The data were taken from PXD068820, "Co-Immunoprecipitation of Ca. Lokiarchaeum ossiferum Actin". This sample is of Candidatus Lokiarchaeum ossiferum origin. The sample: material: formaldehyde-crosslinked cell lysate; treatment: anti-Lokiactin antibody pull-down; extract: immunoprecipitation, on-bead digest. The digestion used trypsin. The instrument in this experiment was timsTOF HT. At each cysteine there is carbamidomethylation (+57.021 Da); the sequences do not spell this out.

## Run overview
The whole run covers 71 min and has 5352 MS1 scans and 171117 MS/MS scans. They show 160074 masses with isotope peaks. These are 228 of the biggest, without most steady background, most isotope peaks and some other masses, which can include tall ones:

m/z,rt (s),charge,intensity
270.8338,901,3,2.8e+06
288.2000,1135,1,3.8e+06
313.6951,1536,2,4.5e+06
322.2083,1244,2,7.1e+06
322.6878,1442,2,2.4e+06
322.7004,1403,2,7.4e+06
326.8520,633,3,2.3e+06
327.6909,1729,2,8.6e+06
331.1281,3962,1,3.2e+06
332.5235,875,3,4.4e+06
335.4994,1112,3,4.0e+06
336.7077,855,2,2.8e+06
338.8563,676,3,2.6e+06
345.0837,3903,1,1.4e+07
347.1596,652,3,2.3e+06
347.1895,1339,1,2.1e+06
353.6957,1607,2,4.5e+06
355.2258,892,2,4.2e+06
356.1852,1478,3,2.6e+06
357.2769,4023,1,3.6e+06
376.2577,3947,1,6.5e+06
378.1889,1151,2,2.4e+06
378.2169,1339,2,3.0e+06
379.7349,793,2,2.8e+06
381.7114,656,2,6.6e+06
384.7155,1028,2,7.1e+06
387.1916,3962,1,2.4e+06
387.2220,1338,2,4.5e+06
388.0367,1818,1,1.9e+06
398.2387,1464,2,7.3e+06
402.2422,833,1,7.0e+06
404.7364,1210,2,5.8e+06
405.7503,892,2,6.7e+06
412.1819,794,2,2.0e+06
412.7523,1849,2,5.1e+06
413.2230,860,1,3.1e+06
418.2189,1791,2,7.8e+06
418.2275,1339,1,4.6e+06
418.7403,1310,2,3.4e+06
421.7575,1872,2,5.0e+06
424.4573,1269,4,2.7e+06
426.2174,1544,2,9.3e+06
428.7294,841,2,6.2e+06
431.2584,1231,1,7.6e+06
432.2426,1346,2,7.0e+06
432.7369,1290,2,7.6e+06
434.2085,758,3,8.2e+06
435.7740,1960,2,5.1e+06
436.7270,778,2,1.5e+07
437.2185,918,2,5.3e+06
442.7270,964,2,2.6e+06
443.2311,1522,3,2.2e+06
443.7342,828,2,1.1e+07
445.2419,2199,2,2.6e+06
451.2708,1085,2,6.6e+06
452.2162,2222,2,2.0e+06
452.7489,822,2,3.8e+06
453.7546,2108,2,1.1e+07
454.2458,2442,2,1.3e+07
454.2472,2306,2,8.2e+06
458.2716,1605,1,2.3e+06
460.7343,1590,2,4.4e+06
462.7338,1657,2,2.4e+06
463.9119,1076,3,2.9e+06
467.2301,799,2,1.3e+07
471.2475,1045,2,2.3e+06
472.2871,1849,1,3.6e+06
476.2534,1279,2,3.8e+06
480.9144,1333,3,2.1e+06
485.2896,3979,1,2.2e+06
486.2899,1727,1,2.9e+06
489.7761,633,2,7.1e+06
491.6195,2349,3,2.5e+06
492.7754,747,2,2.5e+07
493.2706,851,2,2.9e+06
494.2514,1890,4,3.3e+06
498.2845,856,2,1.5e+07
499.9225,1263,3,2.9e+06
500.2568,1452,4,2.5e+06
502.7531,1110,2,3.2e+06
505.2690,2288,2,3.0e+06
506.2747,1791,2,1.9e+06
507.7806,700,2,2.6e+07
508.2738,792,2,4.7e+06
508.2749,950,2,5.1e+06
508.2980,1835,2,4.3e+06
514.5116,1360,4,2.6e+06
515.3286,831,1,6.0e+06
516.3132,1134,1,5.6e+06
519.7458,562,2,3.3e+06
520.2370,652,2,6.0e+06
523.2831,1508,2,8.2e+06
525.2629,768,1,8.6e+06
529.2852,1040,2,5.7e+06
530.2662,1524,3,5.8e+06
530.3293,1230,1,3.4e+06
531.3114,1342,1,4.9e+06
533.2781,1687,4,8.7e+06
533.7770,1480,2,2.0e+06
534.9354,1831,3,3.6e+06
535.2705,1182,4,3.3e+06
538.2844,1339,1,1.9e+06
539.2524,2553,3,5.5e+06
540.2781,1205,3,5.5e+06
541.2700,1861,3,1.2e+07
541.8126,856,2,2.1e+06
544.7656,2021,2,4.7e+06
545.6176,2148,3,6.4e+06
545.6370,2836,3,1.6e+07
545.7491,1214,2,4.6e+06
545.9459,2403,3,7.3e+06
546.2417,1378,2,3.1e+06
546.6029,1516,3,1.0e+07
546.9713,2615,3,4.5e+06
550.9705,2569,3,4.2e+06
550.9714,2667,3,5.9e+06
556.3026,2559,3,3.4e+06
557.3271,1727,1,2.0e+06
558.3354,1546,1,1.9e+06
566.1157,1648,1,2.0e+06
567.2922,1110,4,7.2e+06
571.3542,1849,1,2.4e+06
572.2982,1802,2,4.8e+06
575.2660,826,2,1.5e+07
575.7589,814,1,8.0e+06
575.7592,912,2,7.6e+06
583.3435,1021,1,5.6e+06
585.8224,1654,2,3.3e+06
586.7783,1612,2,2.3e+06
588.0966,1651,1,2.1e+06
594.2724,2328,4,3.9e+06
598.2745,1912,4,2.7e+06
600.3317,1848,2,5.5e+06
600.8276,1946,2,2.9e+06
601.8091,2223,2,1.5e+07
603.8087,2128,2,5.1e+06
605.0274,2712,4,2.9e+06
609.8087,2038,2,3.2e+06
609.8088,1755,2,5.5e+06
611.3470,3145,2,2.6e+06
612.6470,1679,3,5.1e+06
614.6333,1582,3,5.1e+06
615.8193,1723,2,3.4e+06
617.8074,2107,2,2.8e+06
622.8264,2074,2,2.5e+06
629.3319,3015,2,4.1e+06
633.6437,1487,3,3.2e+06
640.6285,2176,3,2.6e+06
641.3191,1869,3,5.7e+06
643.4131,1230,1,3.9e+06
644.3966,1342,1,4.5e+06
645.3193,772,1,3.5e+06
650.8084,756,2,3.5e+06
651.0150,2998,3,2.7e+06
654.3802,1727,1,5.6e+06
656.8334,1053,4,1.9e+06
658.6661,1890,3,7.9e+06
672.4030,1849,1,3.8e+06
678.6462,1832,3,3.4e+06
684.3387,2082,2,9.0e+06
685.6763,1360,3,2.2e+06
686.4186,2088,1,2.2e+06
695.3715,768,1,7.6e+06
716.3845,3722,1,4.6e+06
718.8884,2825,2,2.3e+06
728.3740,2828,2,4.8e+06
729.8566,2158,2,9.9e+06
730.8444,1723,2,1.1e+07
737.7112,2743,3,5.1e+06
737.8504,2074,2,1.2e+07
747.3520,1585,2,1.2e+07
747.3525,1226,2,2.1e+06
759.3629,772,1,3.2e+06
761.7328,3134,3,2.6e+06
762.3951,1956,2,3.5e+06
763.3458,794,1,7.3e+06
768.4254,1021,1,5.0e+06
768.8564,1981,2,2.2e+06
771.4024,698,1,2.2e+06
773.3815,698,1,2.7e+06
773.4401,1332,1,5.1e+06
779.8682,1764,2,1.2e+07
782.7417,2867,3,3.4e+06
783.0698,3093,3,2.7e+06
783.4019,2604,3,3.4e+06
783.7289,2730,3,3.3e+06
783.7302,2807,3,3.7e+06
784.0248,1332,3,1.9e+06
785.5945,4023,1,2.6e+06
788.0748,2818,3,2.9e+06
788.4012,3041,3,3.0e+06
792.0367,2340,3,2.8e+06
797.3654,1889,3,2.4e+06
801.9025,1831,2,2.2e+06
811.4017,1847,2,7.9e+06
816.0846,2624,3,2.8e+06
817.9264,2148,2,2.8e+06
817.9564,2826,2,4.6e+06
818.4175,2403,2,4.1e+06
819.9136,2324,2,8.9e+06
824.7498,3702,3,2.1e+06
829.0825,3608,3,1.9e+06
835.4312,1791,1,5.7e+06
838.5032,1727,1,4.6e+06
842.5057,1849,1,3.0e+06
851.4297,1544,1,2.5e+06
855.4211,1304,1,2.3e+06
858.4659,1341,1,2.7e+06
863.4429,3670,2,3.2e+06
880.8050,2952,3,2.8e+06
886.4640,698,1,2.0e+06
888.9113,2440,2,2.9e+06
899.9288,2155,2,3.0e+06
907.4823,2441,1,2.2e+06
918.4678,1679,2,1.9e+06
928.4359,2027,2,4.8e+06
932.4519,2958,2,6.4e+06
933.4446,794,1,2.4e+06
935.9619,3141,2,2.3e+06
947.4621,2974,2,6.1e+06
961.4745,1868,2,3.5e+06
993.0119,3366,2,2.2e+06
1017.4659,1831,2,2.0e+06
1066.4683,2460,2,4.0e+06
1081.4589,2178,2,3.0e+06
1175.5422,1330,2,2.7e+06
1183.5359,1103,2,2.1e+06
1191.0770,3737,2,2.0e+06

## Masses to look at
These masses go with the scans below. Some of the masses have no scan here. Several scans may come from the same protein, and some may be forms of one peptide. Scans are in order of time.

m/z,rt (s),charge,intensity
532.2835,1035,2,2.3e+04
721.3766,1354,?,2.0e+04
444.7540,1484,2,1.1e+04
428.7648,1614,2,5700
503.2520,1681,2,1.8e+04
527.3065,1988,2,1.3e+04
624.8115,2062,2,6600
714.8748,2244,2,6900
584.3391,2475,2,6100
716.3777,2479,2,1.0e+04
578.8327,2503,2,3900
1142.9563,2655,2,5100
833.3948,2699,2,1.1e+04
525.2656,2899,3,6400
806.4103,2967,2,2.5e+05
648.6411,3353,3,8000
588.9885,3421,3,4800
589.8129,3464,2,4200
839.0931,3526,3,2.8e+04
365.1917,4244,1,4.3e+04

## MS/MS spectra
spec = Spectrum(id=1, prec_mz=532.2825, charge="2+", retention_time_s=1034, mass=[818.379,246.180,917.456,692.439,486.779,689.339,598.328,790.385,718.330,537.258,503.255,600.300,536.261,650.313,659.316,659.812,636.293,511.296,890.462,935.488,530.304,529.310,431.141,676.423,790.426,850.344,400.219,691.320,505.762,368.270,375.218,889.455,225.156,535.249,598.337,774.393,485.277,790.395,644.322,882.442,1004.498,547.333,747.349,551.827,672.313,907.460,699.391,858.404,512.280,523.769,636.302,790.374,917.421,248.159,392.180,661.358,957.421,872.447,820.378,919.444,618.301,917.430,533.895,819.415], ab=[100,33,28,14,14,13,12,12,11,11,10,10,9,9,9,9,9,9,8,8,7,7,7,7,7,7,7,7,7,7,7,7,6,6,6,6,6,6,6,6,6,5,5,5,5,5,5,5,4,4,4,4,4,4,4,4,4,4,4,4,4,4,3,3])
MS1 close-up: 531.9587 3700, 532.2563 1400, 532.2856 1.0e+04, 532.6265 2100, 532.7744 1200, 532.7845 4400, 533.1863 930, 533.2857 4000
Fragment matches: 246.180 -> y2 +VK, 375.218 -> y3 +E, 535.249 -> y4 +C, 636.302 -> y5 +T, 907.460 -> y8 +GIT, 529.310 -> b5, 689.339 -> b6 +C, 818.379 -> b7 +E, 917.456 -> b8 +V, 618.301 -> y5-H2O, 889.455 -> y8-H2O, 511.296 -> b5-H2O, 512.280 -> b5-NH3, 672.313 -> b6-NH3, 790.385 -> a7, 523.769 -> precursor-NH3^2
Proposed peptide: RGITTCEVK - secure, 99%
Protein: Imidazolonepropionase (NEF87_001146, A0ABY6HMX3)

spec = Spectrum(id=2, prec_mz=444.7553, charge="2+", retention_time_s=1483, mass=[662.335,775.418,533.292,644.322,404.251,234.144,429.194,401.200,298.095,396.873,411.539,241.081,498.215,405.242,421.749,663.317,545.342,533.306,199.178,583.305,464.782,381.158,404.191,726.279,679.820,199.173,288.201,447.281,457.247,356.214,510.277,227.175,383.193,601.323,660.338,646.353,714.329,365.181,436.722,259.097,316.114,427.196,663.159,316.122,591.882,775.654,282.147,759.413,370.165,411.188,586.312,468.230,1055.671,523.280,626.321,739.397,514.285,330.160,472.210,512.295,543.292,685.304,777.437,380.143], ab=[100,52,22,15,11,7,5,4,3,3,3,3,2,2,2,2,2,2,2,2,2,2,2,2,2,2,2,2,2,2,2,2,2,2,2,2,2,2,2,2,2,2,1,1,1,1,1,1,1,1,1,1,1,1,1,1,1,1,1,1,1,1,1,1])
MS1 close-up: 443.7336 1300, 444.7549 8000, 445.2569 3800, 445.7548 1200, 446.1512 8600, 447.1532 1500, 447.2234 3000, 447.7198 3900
Fragment matches: 234.144 -> y2 +SK, 404.251 -> y4 +GL, 533.292 -> y5 +E, 662.335 -> y6 +E, 775.418 -> y7 +I, 227.175 -> b2 +II, 356.214 -> b3 +E, 644.322 -> y6-H2O, 199.178 -> a2, 316.114 -> int EEG, 429.194 -> int IEEG
Proposed peptide: IIEEGLSK - secure, 98%
Protein: Imidazolonepropionase (NEF87_001146, A0ABY6HMX3)

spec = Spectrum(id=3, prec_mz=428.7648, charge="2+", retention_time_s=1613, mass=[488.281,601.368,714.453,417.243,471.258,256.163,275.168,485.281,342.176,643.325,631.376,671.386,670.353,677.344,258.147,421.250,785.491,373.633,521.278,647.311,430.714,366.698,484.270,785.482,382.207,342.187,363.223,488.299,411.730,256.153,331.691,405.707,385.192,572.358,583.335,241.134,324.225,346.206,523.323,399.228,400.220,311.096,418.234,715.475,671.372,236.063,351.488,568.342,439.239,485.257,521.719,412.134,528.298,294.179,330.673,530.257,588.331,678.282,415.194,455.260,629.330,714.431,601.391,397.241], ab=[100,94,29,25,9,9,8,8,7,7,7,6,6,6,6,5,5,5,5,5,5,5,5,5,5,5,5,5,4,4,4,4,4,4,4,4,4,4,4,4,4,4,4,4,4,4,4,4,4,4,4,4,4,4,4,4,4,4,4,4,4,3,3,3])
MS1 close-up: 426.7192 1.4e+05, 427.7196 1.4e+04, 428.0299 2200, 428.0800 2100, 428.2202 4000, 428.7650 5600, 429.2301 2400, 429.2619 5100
Fragment matches: 275.168 -> y2 +QK, 346.206 -> y3 +A, 417.243 -> y4 +A, 488.281 -> y5 +A, 601.368 -> y6 +L, 714.453 -> y7 +L, 785.491 -> y8 +A, 256.163 -> b3 +AAL, 258.147 -> y2-NH3, 400.220 -> y4-NH3, 471.258 -> y5-NH3, 342.176 -> int AAAQ
Proposed peptide: AALLAAAQK - secure, 99%
Protein: Tetratricopeptide repeat protein (NEF87_004398, A0ABY6HX55)

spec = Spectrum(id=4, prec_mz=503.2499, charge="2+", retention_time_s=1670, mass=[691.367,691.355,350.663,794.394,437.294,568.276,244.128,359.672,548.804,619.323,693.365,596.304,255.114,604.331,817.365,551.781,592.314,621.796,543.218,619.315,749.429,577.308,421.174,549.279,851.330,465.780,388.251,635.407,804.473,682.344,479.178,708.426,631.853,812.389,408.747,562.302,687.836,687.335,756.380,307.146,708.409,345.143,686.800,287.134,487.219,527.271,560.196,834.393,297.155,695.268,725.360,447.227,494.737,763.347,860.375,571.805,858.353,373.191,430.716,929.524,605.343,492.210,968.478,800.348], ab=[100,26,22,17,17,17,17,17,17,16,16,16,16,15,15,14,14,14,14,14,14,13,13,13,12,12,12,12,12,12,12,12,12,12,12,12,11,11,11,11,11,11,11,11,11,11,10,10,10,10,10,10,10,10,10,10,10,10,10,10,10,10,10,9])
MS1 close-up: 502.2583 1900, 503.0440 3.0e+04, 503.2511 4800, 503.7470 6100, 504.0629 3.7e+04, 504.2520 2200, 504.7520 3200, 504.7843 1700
Fragment matches: 388.251 -> y3 +QLK, 604.331 -> y5 +SE, 691.367 -> y6 +S, 430.716 -> y7-NH3^2, 494.737 -> precursor-NH3^2
Proposed peptide: AGWSSEQLK - probable, 90%
Protein: Tetratricopeptide repeat protein (NEF87_004398, A0ABY6HX55)

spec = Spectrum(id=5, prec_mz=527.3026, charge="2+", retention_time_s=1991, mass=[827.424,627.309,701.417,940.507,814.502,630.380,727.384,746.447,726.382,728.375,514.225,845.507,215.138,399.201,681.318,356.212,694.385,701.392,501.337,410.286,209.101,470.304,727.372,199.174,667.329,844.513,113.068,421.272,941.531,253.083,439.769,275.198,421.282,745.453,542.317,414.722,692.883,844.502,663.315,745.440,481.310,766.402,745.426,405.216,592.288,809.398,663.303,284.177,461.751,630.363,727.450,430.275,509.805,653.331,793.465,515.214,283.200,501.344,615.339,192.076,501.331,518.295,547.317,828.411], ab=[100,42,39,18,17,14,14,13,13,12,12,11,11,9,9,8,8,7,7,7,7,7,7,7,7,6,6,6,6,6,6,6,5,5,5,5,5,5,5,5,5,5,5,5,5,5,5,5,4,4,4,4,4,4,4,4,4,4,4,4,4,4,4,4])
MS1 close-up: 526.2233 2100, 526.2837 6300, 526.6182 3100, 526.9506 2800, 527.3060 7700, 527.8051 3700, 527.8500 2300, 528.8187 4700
Fragment matches: 284.177 -> y2 +HK, 399.201 -> y3 +D, 514.225 -> y4 +D, 627.309 -> y5 +L, 726.382 -> y6 +V, 827.424 -> y7 +T, 940.507 -> y8 +L, 405.216 -> y7-H2O^2, 461.751 -> y8-H2O^2, 518.295 -> precursor-H2O^2
Proposed peptide: LLTVLDDHK - secure, 99%
Protein: YDG domain-containing protein (NEF87_000485, A0ABY6HL02)

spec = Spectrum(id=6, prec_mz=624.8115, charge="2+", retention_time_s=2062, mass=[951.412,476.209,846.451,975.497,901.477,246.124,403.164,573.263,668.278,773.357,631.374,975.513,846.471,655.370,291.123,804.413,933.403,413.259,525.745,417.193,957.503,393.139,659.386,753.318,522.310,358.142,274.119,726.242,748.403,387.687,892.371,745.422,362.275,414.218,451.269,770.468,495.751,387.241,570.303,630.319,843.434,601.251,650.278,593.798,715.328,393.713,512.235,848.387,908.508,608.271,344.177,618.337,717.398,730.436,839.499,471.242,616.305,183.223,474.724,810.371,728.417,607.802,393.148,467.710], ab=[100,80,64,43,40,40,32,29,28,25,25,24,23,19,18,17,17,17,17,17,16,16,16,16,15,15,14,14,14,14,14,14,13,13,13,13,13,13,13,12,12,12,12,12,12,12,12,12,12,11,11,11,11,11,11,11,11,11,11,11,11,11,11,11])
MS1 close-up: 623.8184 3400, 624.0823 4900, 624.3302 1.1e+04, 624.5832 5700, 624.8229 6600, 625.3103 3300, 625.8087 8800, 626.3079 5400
Fragment matches: 618.337 -> y6, 846.451 -> y8 +VE, 975.497 -> y9 +E, 274.119 -> b2 +CI, 403.164 -> b3 +E, 957.503 -> y9-H2O, 246.124 -> a2, 616.305 -> precursor-NH3^2
Proposed peptide: CIEVEVGDTVK - probable, 90%
Protein: Small ribosomal subunit protein uS17 (rps17, A0ABY6HUU1)

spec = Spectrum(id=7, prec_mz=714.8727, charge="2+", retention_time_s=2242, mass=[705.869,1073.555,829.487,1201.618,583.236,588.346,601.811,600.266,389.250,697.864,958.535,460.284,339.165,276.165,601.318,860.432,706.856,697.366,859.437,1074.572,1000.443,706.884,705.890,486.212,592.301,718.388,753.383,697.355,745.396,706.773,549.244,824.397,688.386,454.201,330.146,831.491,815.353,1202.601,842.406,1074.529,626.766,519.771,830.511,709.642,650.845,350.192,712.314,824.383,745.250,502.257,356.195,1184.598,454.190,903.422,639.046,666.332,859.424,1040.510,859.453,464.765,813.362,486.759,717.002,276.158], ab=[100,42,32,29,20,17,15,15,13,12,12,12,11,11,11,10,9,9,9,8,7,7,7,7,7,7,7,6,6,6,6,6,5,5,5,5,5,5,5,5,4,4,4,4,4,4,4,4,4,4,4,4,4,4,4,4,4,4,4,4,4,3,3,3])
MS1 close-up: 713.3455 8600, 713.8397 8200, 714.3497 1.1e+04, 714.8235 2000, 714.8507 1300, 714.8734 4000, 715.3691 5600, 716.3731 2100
Fragment matches: 276.165 -> y2 +TR, 389.250 -> y3 +I, 460.284 -> y4 +A, 588.346 -> y5 +Q, 829.487 -> y7 +IQ, 958.535 -> y8 +E, 1073.555 -> y9 +D, 1201.618 -> y10 +Q, 601.318 -> y10^2, 650.845 -> y11^2 +V, 356.195 -> b3 +QVQ, 600.266 -> b5 +DE, 1040.510 -> b9, 350.192 -> y6-NH3^2, 1184.598 -> y10-NH3, 592.301 -> y10-H2O^2, 339.165 -> b3-NH3, 454.190 -> b4-NH3, 583.236 -> b5-NH3, 824.383 -> b7-NH3, 705.869 -> precursor-H2O^2
Proposed peptide: QVQDEIQQAITR - secure, 99%
Protein: Tetratricopeptide repeat protein (NEF87_004398, A0ABY6HX55)

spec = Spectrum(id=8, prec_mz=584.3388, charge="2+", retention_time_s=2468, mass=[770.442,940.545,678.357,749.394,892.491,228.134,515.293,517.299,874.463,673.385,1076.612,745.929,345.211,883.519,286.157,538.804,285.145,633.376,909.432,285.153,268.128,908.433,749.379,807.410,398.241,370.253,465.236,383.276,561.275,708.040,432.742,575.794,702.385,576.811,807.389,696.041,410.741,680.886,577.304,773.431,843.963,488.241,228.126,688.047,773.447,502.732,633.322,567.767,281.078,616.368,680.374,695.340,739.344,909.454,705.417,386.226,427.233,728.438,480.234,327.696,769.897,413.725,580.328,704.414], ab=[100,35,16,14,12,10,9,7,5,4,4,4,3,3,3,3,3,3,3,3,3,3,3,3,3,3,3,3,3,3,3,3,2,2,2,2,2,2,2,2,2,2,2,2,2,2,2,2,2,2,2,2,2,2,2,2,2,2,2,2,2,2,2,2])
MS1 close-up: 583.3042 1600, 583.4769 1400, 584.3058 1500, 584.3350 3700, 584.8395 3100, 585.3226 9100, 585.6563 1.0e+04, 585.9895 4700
Fragment matches: 345.211 -> y3 +PTK, 517.299 -> y5 +TA, 616.368 -> y6 +V, 673.385 -> y7 +G, 770.442 -> y8 +P, 883.519 -> y9 +I, 940.545 -> y10 +G, 228.134 -> b2 +NI, 285.153 -> b3 +G, 398.241 -> b4 +I, 268.128 -> b3-NH3, 633.376 -> b7-H2O
Proposed peptide: NIGIPGVTAPTK - secure, 99%
Protein: Small ribosomal subunit protein uS17 (rps17, A0ABY6HUU1)

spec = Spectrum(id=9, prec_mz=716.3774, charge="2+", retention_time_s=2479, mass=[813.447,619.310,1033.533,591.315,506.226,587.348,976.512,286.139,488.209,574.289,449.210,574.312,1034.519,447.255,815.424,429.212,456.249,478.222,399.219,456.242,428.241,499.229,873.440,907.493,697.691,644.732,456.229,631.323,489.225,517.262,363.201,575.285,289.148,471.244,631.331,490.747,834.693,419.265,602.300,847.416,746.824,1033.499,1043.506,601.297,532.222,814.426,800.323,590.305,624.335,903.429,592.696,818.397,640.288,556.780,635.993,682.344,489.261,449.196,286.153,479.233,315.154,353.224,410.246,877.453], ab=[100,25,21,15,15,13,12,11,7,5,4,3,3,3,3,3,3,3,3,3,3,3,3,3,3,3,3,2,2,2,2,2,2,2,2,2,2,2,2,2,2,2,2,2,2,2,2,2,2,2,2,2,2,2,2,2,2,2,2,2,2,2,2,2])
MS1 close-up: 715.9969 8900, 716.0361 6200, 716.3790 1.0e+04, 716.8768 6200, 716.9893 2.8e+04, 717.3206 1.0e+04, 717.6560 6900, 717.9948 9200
Fragment matches: 587.348 -> y5, 813.447 -> y7 +PE, 976.512 -> y8 +Y, 1033.533 -> y9 +G, 517.262 -> y9^2, 631.323 -> y11^2 +DL, 286.139 -> b3 +LGD, 399.219 -> b4 +L, 456.242 -> b5 +G, 619.310 -> b6 +Y, 1043.506 -> b10, 601.297 -> b6-H2O, 591.315 -> a6
Proposed peptide: LGDLGYPEPTTIR - secure, 99%
Protein: TIGR04255 family protein (NEF87_004420, A0ABY6HX96)

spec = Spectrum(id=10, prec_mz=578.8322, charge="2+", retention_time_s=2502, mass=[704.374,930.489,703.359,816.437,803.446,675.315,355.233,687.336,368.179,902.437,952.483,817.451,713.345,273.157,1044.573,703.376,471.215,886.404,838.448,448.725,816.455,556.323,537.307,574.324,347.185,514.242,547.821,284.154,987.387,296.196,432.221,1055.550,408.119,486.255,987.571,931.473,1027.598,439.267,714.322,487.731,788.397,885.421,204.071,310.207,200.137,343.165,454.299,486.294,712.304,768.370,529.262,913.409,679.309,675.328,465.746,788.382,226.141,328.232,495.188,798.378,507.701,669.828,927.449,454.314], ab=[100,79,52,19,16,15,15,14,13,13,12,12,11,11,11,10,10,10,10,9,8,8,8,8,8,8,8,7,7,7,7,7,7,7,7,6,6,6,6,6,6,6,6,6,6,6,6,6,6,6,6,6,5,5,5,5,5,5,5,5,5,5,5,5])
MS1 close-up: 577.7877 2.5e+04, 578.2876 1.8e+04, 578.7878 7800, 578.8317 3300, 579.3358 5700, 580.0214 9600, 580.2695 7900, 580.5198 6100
Fragment matches: 574.324 -> y5, 703.359 -> y6 +E, 816.437 -> y7 +I, 930.489 -> y8 +N, 465.746 -> y8^2, 454.299 -> b4, 200.137 -> y2-H2O, 471.215 -> int NIEN
Proposed peptide: ILNIENIEAK - probable, 90%
Protein: Phosphoglycolate phosphatase (NEF87_001417, A0ABY6HQG2)

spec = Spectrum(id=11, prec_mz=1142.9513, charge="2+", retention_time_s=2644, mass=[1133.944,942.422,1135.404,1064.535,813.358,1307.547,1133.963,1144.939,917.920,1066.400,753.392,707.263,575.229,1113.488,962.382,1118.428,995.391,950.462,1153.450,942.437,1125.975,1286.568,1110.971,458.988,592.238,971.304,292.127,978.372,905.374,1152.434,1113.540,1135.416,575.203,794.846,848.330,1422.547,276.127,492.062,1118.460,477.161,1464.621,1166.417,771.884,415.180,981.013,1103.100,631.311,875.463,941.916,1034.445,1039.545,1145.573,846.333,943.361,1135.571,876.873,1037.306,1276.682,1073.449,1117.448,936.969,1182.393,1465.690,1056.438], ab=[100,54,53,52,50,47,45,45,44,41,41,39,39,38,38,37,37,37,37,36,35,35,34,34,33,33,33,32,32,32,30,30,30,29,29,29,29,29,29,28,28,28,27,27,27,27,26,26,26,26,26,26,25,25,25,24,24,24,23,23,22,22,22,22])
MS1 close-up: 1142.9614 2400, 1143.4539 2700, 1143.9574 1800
Fragment matches: no ion series assigned
Proposed peptide: unidentified

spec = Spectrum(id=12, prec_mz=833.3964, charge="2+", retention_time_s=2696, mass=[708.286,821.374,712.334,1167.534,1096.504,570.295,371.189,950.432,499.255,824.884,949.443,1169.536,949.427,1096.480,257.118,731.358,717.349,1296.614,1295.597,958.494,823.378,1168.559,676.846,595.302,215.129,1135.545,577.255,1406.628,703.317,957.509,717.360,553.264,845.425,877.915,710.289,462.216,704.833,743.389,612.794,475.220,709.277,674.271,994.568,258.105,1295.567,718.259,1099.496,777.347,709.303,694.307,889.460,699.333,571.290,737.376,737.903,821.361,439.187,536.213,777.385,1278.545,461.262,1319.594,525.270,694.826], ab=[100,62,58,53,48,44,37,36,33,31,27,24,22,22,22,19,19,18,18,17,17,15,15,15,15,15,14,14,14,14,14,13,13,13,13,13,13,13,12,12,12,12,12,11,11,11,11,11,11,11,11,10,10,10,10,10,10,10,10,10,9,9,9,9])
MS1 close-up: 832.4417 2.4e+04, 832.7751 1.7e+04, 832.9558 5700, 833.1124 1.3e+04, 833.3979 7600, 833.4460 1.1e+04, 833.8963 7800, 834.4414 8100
Fragment matches: 462.216 -> y4, 577.255 -> y5 +D, 708.286 -> y6 +M, 821.374 -> y7 +L, 949.427 -> y8 +Q, 475.220 -> y8^2, 1096.504 -> y9 +F, 1167.534 -> y10 +A, 1295.597 -> y11 +Q, 712.334 -> y12^2 +Q, 371.189 -> b3 +LEQ, 499.255 -> b4 +Q, 570.295 -> b5 +A, 717.360 -> b6 +F, 845.425 -> b7 +Q, 958.494 -> b8 +L, 1319.594 -> b11 +MDD, 1278.545 -> y11-NH3, 1406.628 -> y12-NH3, 703.317 -> y12-H2O^2, 553.264 -> b5-NH3, 699.333 -> b6-H2O, 824.884 -> precursor-NH3^2
Proposed peptide: LEQQAFQLMDDAEK - secure, 99%
Protein: Tetratricopeptide repeat protein (NEF87_004398, A0ABY6HX55)

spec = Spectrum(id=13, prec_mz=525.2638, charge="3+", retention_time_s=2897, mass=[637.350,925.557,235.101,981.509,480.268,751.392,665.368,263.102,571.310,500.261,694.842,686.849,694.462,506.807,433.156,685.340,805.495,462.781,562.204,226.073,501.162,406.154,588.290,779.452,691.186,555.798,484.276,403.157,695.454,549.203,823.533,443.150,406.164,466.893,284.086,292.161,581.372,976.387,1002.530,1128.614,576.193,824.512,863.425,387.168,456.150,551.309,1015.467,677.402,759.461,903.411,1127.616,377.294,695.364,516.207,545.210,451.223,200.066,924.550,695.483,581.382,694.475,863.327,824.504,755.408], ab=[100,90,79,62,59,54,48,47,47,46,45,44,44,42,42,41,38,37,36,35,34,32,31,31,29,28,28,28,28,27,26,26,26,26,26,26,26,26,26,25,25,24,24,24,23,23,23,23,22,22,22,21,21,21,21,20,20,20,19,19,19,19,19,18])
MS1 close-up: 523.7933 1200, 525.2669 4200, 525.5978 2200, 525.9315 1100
Fragment matches: 581.372 -> y5, 694.462 -> y6 +I, 924.550 -> y8 +TE, 462.781 -> y8^2, 637.350 -> y11^2 +FDS, 805.495 -> y7-H2O, 284.086 -> b3-NH3, 545.210 -> b5-H2O, 976.387 -> b9-NH3
Proposed peptide: GQDFDSTEIAHLLK - probable, 90%
Protein: Tetratricopeptide repeat protein (NEF87_004398, A0ABY6HX55)

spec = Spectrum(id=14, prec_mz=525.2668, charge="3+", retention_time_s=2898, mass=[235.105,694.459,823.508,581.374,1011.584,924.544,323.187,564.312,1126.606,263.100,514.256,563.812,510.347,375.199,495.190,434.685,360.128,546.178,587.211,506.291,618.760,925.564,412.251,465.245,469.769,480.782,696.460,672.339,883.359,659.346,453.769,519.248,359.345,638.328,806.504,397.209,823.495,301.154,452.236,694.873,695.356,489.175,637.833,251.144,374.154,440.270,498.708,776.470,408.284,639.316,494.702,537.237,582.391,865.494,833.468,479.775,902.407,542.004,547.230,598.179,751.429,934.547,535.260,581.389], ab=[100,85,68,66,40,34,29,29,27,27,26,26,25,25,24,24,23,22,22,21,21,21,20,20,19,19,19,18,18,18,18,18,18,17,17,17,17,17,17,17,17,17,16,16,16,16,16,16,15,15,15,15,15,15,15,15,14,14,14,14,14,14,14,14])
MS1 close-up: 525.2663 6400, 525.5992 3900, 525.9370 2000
Same precursor as scan 13 and at about the same time. Shared peaks include scan 13's y5, y6 and y8.
Fragment matches: 510.347 -> y4, 581.374 -> y5 +A, 694.459 -> y6 +I, 823.508 -> y7 +E, 412.251 -> y7^2, 924.544 -> y8 +T, 1011.584 -> y9 +S, 506.291 -> y9^2, 1126.606 -> y10 +D, 563.812 -> y10^2, 453.769 -> y8-H2O^2, 546.178 -> b5-NH3, 564.312 -> y10^2+i
Proposed peptide: GQDFDSTEIAHLLK - secure, 99%
Protein: Tetratricopeptide repeat protein (NEF87_004398, A0ABY6HX55)

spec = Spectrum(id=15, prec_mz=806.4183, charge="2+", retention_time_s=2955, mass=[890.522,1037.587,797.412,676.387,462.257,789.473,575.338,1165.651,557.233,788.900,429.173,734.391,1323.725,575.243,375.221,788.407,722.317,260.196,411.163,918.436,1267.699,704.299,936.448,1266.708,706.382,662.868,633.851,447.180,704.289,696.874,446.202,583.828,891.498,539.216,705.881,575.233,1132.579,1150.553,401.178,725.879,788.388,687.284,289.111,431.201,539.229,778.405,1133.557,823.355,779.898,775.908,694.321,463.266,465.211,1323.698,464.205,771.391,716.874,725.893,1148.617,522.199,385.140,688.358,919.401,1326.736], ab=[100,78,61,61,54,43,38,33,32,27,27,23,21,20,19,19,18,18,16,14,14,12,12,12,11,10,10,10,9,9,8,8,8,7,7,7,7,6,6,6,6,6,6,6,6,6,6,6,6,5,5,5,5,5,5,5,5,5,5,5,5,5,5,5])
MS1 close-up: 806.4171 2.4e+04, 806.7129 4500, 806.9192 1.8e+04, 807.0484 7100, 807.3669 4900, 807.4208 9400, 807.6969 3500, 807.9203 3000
Fragment matches: 575.338 -> y5, 676.387 -> y6 +T, 789.473 -> y7 +I, 694.321 -> b6, 823.355 -> b7 +E, 936.448 -> b8 +I, 918.436 -> b8-H2O, 797.412 -> precursor-H2O^2
Proposed peptide: GDNIFFEITKDSIL - uncertain, 55% or other - uncertain, 45%
Protein: Imidazolonepropionase (NEF87_001146, A0ABY6HMX3), if the peptide is right

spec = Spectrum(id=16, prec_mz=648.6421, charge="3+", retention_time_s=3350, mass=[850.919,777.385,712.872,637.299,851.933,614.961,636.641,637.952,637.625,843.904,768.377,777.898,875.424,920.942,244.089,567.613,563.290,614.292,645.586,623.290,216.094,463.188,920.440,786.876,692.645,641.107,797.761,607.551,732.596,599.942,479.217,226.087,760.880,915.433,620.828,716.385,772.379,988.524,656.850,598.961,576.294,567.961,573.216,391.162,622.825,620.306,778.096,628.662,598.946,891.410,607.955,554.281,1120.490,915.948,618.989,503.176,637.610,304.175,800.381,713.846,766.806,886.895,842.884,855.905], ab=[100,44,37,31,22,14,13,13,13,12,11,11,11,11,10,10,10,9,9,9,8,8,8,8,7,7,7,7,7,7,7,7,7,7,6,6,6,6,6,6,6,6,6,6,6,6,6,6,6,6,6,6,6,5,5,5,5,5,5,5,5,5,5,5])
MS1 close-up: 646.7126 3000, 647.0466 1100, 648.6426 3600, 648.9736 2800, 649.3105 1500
Fragment matches: 875.424 -> y7, 988.524 -> y8 +L, 563.290 -> y9^2 +H, 712.872 -> y12^2 +DAI, 777.385 -> y13^2 +E, 850.919 -> y14^2 +F, 567.613 -> y14^3, 915.433 -> y15^2 +E, 244.089 -> b2 +NE, 391.162 -> b3 +F, 554.281 -> y9-H2O^2, 768.377 -> y13-H2O^2, 226.087 -> b2-H2O, 503.176 -> b4-NH3, 216.094 -> a2
Proposed peptide: NEFEDAIHLYEDAIHK - probable, 90%
Protein: Tetratricopeptide repeat protein (NEF87_004398, A0ABY6HX55)

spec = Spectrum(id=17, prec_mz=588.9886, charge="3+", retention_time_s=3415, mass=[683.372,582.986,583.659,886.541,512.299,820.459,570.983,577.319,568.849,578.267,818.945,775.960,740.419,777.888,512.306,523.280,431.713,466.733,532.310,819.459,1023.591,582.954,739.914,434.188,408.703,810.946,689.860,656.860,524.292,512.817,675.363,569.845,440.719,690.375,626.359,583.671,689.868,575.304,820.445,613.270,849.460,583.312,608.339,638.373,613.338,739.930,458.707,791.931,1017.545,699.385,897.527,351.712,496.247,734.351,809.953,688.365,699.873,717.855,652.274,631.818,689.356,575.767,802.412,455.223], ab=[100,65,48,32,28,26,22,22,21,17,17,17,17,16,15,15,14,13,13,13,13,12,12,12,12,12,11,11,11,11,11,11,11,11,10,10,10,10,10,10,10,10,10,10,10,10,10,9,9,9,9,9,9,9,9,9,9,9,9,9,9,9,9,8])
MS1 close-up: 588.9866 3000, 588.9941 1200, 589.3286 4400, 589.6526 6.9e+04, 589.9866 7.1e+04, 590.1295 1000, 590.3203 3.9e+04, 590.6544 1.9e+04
Fragment matches: 532.310 -> y5, 351.712 -> y7^2 +LG, 886.541 -> y9 +AL, 1023.591 -> y10 +H, 512.299 -> y10^2, 568.849 -> y11^2 +I, 626.359 -> y12^2 +D, 683.372 -> y13^2 +N, 739.914 -> y14^2 +L, 818.945 -> y16^2 +SA, 809.953 -> y16-H2O^2, 496.247 -> b5-H2O, 431.713 -> b8-NH3^2, 466.733 -> b9-H2O^2, 523.280 -> b10-H2O^2, 608.339 -> b12-H2O^2, 582.986 -> precursor-H2O^3, 583.312 -> precursor-NH3^3, 740.419 -> y14^2+i
Proposed peptide: QSALNDIHALLGSIGQK - secure, 99%
Protein: Tetratricopeptide repeat protein (NEF87_004398, A0ABY6HX55)

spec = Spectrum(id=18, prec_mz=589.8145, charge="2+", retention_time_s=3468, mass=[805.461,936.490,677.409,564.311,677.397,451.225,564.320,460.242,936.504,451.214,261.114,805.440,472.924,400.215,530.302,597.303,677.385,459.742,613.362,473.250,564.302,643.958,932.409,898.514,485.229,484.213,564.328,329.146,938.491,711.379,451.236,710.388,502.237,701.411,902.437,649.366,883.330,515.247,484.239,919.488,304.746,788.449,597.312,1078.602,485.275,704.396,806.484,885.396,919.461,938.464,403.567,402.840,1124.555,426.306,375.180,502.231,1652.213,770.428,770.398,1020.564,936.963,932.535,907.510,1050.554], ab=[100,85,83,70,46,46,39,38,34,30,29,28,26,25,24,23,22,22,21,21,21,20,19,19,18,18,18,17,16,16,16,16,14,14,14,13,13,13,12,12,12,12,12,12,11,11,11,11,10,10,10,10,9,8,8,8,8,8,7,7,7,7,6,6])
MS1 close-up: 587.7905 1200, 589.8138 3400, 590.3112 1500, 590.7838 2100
Fragment matches: 451.225 -> y3 +FER, 564.311 -> y4 +L, 677.397 -> y5 +L, 805.461 -> y6 +Q, 936.504 -> y7 +M, 502.231 -> b4, 919.461 -> y7-NH3, 459.742 -> y7-H2O^2, 460.242 -> y7-NH3^2, 484.213 -> b4-H2O, 597.303 -> b5-H2O, 710.388 -> b6-H2O, 711.379 -> b6-NH3
Proposed peptide: ELMQLLFER - secure, 99%
Protein: Imidazolonepropionase (NEF87_001146, A0ABY6HMX3)

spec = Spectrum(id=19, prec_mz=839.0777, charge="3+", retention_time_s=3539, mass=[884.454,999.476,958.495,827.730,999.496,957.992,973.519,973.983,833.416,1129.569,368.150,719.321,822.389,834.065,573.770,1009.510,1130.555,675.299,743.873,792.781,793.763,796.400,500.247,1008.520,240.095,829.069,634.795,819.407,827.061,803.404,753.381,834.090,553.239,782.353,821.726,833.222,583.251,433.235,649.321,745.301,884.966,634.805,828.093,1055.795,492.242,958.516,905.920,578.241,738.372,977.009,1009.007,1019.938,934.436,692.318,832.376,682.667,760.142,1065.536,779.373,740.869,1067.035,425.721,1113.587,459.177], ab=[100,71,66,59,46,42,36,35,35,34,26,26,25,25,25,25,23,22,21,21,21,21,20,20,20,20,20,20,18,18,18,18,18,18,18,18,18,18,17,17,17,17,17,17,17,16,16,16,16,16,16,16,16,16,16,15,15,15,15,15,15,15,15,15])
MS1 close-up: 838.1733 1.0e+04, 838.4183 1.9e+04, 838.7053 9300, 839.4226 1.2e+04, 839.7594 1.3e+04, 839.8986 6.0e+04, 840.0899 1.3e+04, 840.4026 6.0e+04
Fragment matches: 675.299 -> y5, 999.476 -> y8 +PNL, 500.247 -> y8^2, 884.454 -> y14^2, 957.992 -> y15^2 +F, 1008.520 -> y16^2 +T, 1065.536 -> y17^2 +N, 1129.569 -> y18^2 +Q, 753.381 -> y18^3, 999.496 -> y16-H2O^2, 240.095 -> b2-H2O, 368.150 -> b3-H2O, 583.251 -> b5-H2O, 833.416 -> precursor-NH3^3, 958.495 -> y15^2+i
Proposed peptide: EQQNTFYEILHLPNLNEEQR - uncertain, 40% or other - uncertain, 60%

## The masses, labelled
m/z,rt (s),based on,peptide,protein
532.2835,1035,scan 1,RGITTCEVK,Imidazolonepropionase (A0ABY6HMX3)
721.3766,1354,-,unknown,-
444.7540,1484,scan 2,IIEEGLSK,Imidazolonepropionase (A0ABY6HMX3)
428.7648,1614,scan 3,AALLAAAQK,Tetratricopeptide repeat protein (A0ABY6HX55)
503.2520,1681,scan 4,AGWSSEQLK,Tetratricopeptide repeat protein (A0ABY6HX55)
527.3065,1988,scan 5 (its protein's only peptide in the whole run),LLTVLDDHK,YDG domain-containing protein (A0ABY6HL02) (rests on one peptide)
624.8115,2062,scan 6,CIEVEVGDTVK,rps17
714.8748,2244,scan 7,QVQDEIQQAITR,Tetratricopeptide repeat protein (A0ABY6HX55)
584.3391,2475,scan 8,NIGIPGVTAPTK,rps17
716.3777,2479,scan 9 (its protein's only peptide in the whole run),LGDLGYPEPTTIR,TIGR04255 family protein (A0ABY6HX96) (rests on one peptide)
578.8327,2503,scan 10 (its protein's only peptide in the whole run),ILNIENIEAK,Phosphoglycolate phosphatase (A0ABY6HQG2) (rests on one peptide)
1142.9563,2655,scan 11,unknown,-
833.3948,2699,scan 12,LEQQAFQLMDDAEK,Tetratricopeptide repeat protein (A0ABY6HX55)
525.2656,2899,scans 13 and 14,GQDFDSTEIAHLLK,Tetratricopeptide repeat protein (A0ABY6HX55)
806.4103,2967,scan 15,GDNIFFEITKDSIL (uncertain),"Imidazolonepropionase (A0ABY6HMX3), if the peptide is right"
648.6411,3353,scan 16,NEFEDAIHLYEDAIHK,Tetratricopeptide repeat protein (A0ABY6HX55)
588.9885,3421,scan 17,QSALNDIHALLGSIGQK,Tetratricopeptide repeat protein (A0ABY6HX55)
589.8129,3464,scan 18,ELMQLLFER,Imidazolonepropionase (A0ABY6HMX3)
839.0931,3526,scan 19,EQQNTFYEILHLPNLNEEQR (only a guess),-
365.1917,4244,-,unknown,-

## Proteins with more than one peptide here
- Scans 1, 2 and 18: 3 peptides of Imidazolonepropionase (NEF87_001146, A0ABY6HMX3). These scans cover residues 133-141, 148-156 and 218-225 of its 419 residues. Scan 15 may belong here too.
- Scans 3, 4, 7, 12, 13, 14, 16 and 17: 7 peptides of Tetratricopeptide repeat protein (NEF87_004398, A0ABY6HX55). These scans cover residues 126-134, 306-319, 644-659, 706-717, 858-871, 948-964 and 1038-1046 of its 1077 residues.
- Scans 6 and 8: 2 peptides of Small ribosomal subunit protein uS17 (rps17, A0ABY6HUU1). These scans cover residues 7-18 and 81-91 of its 114 residues.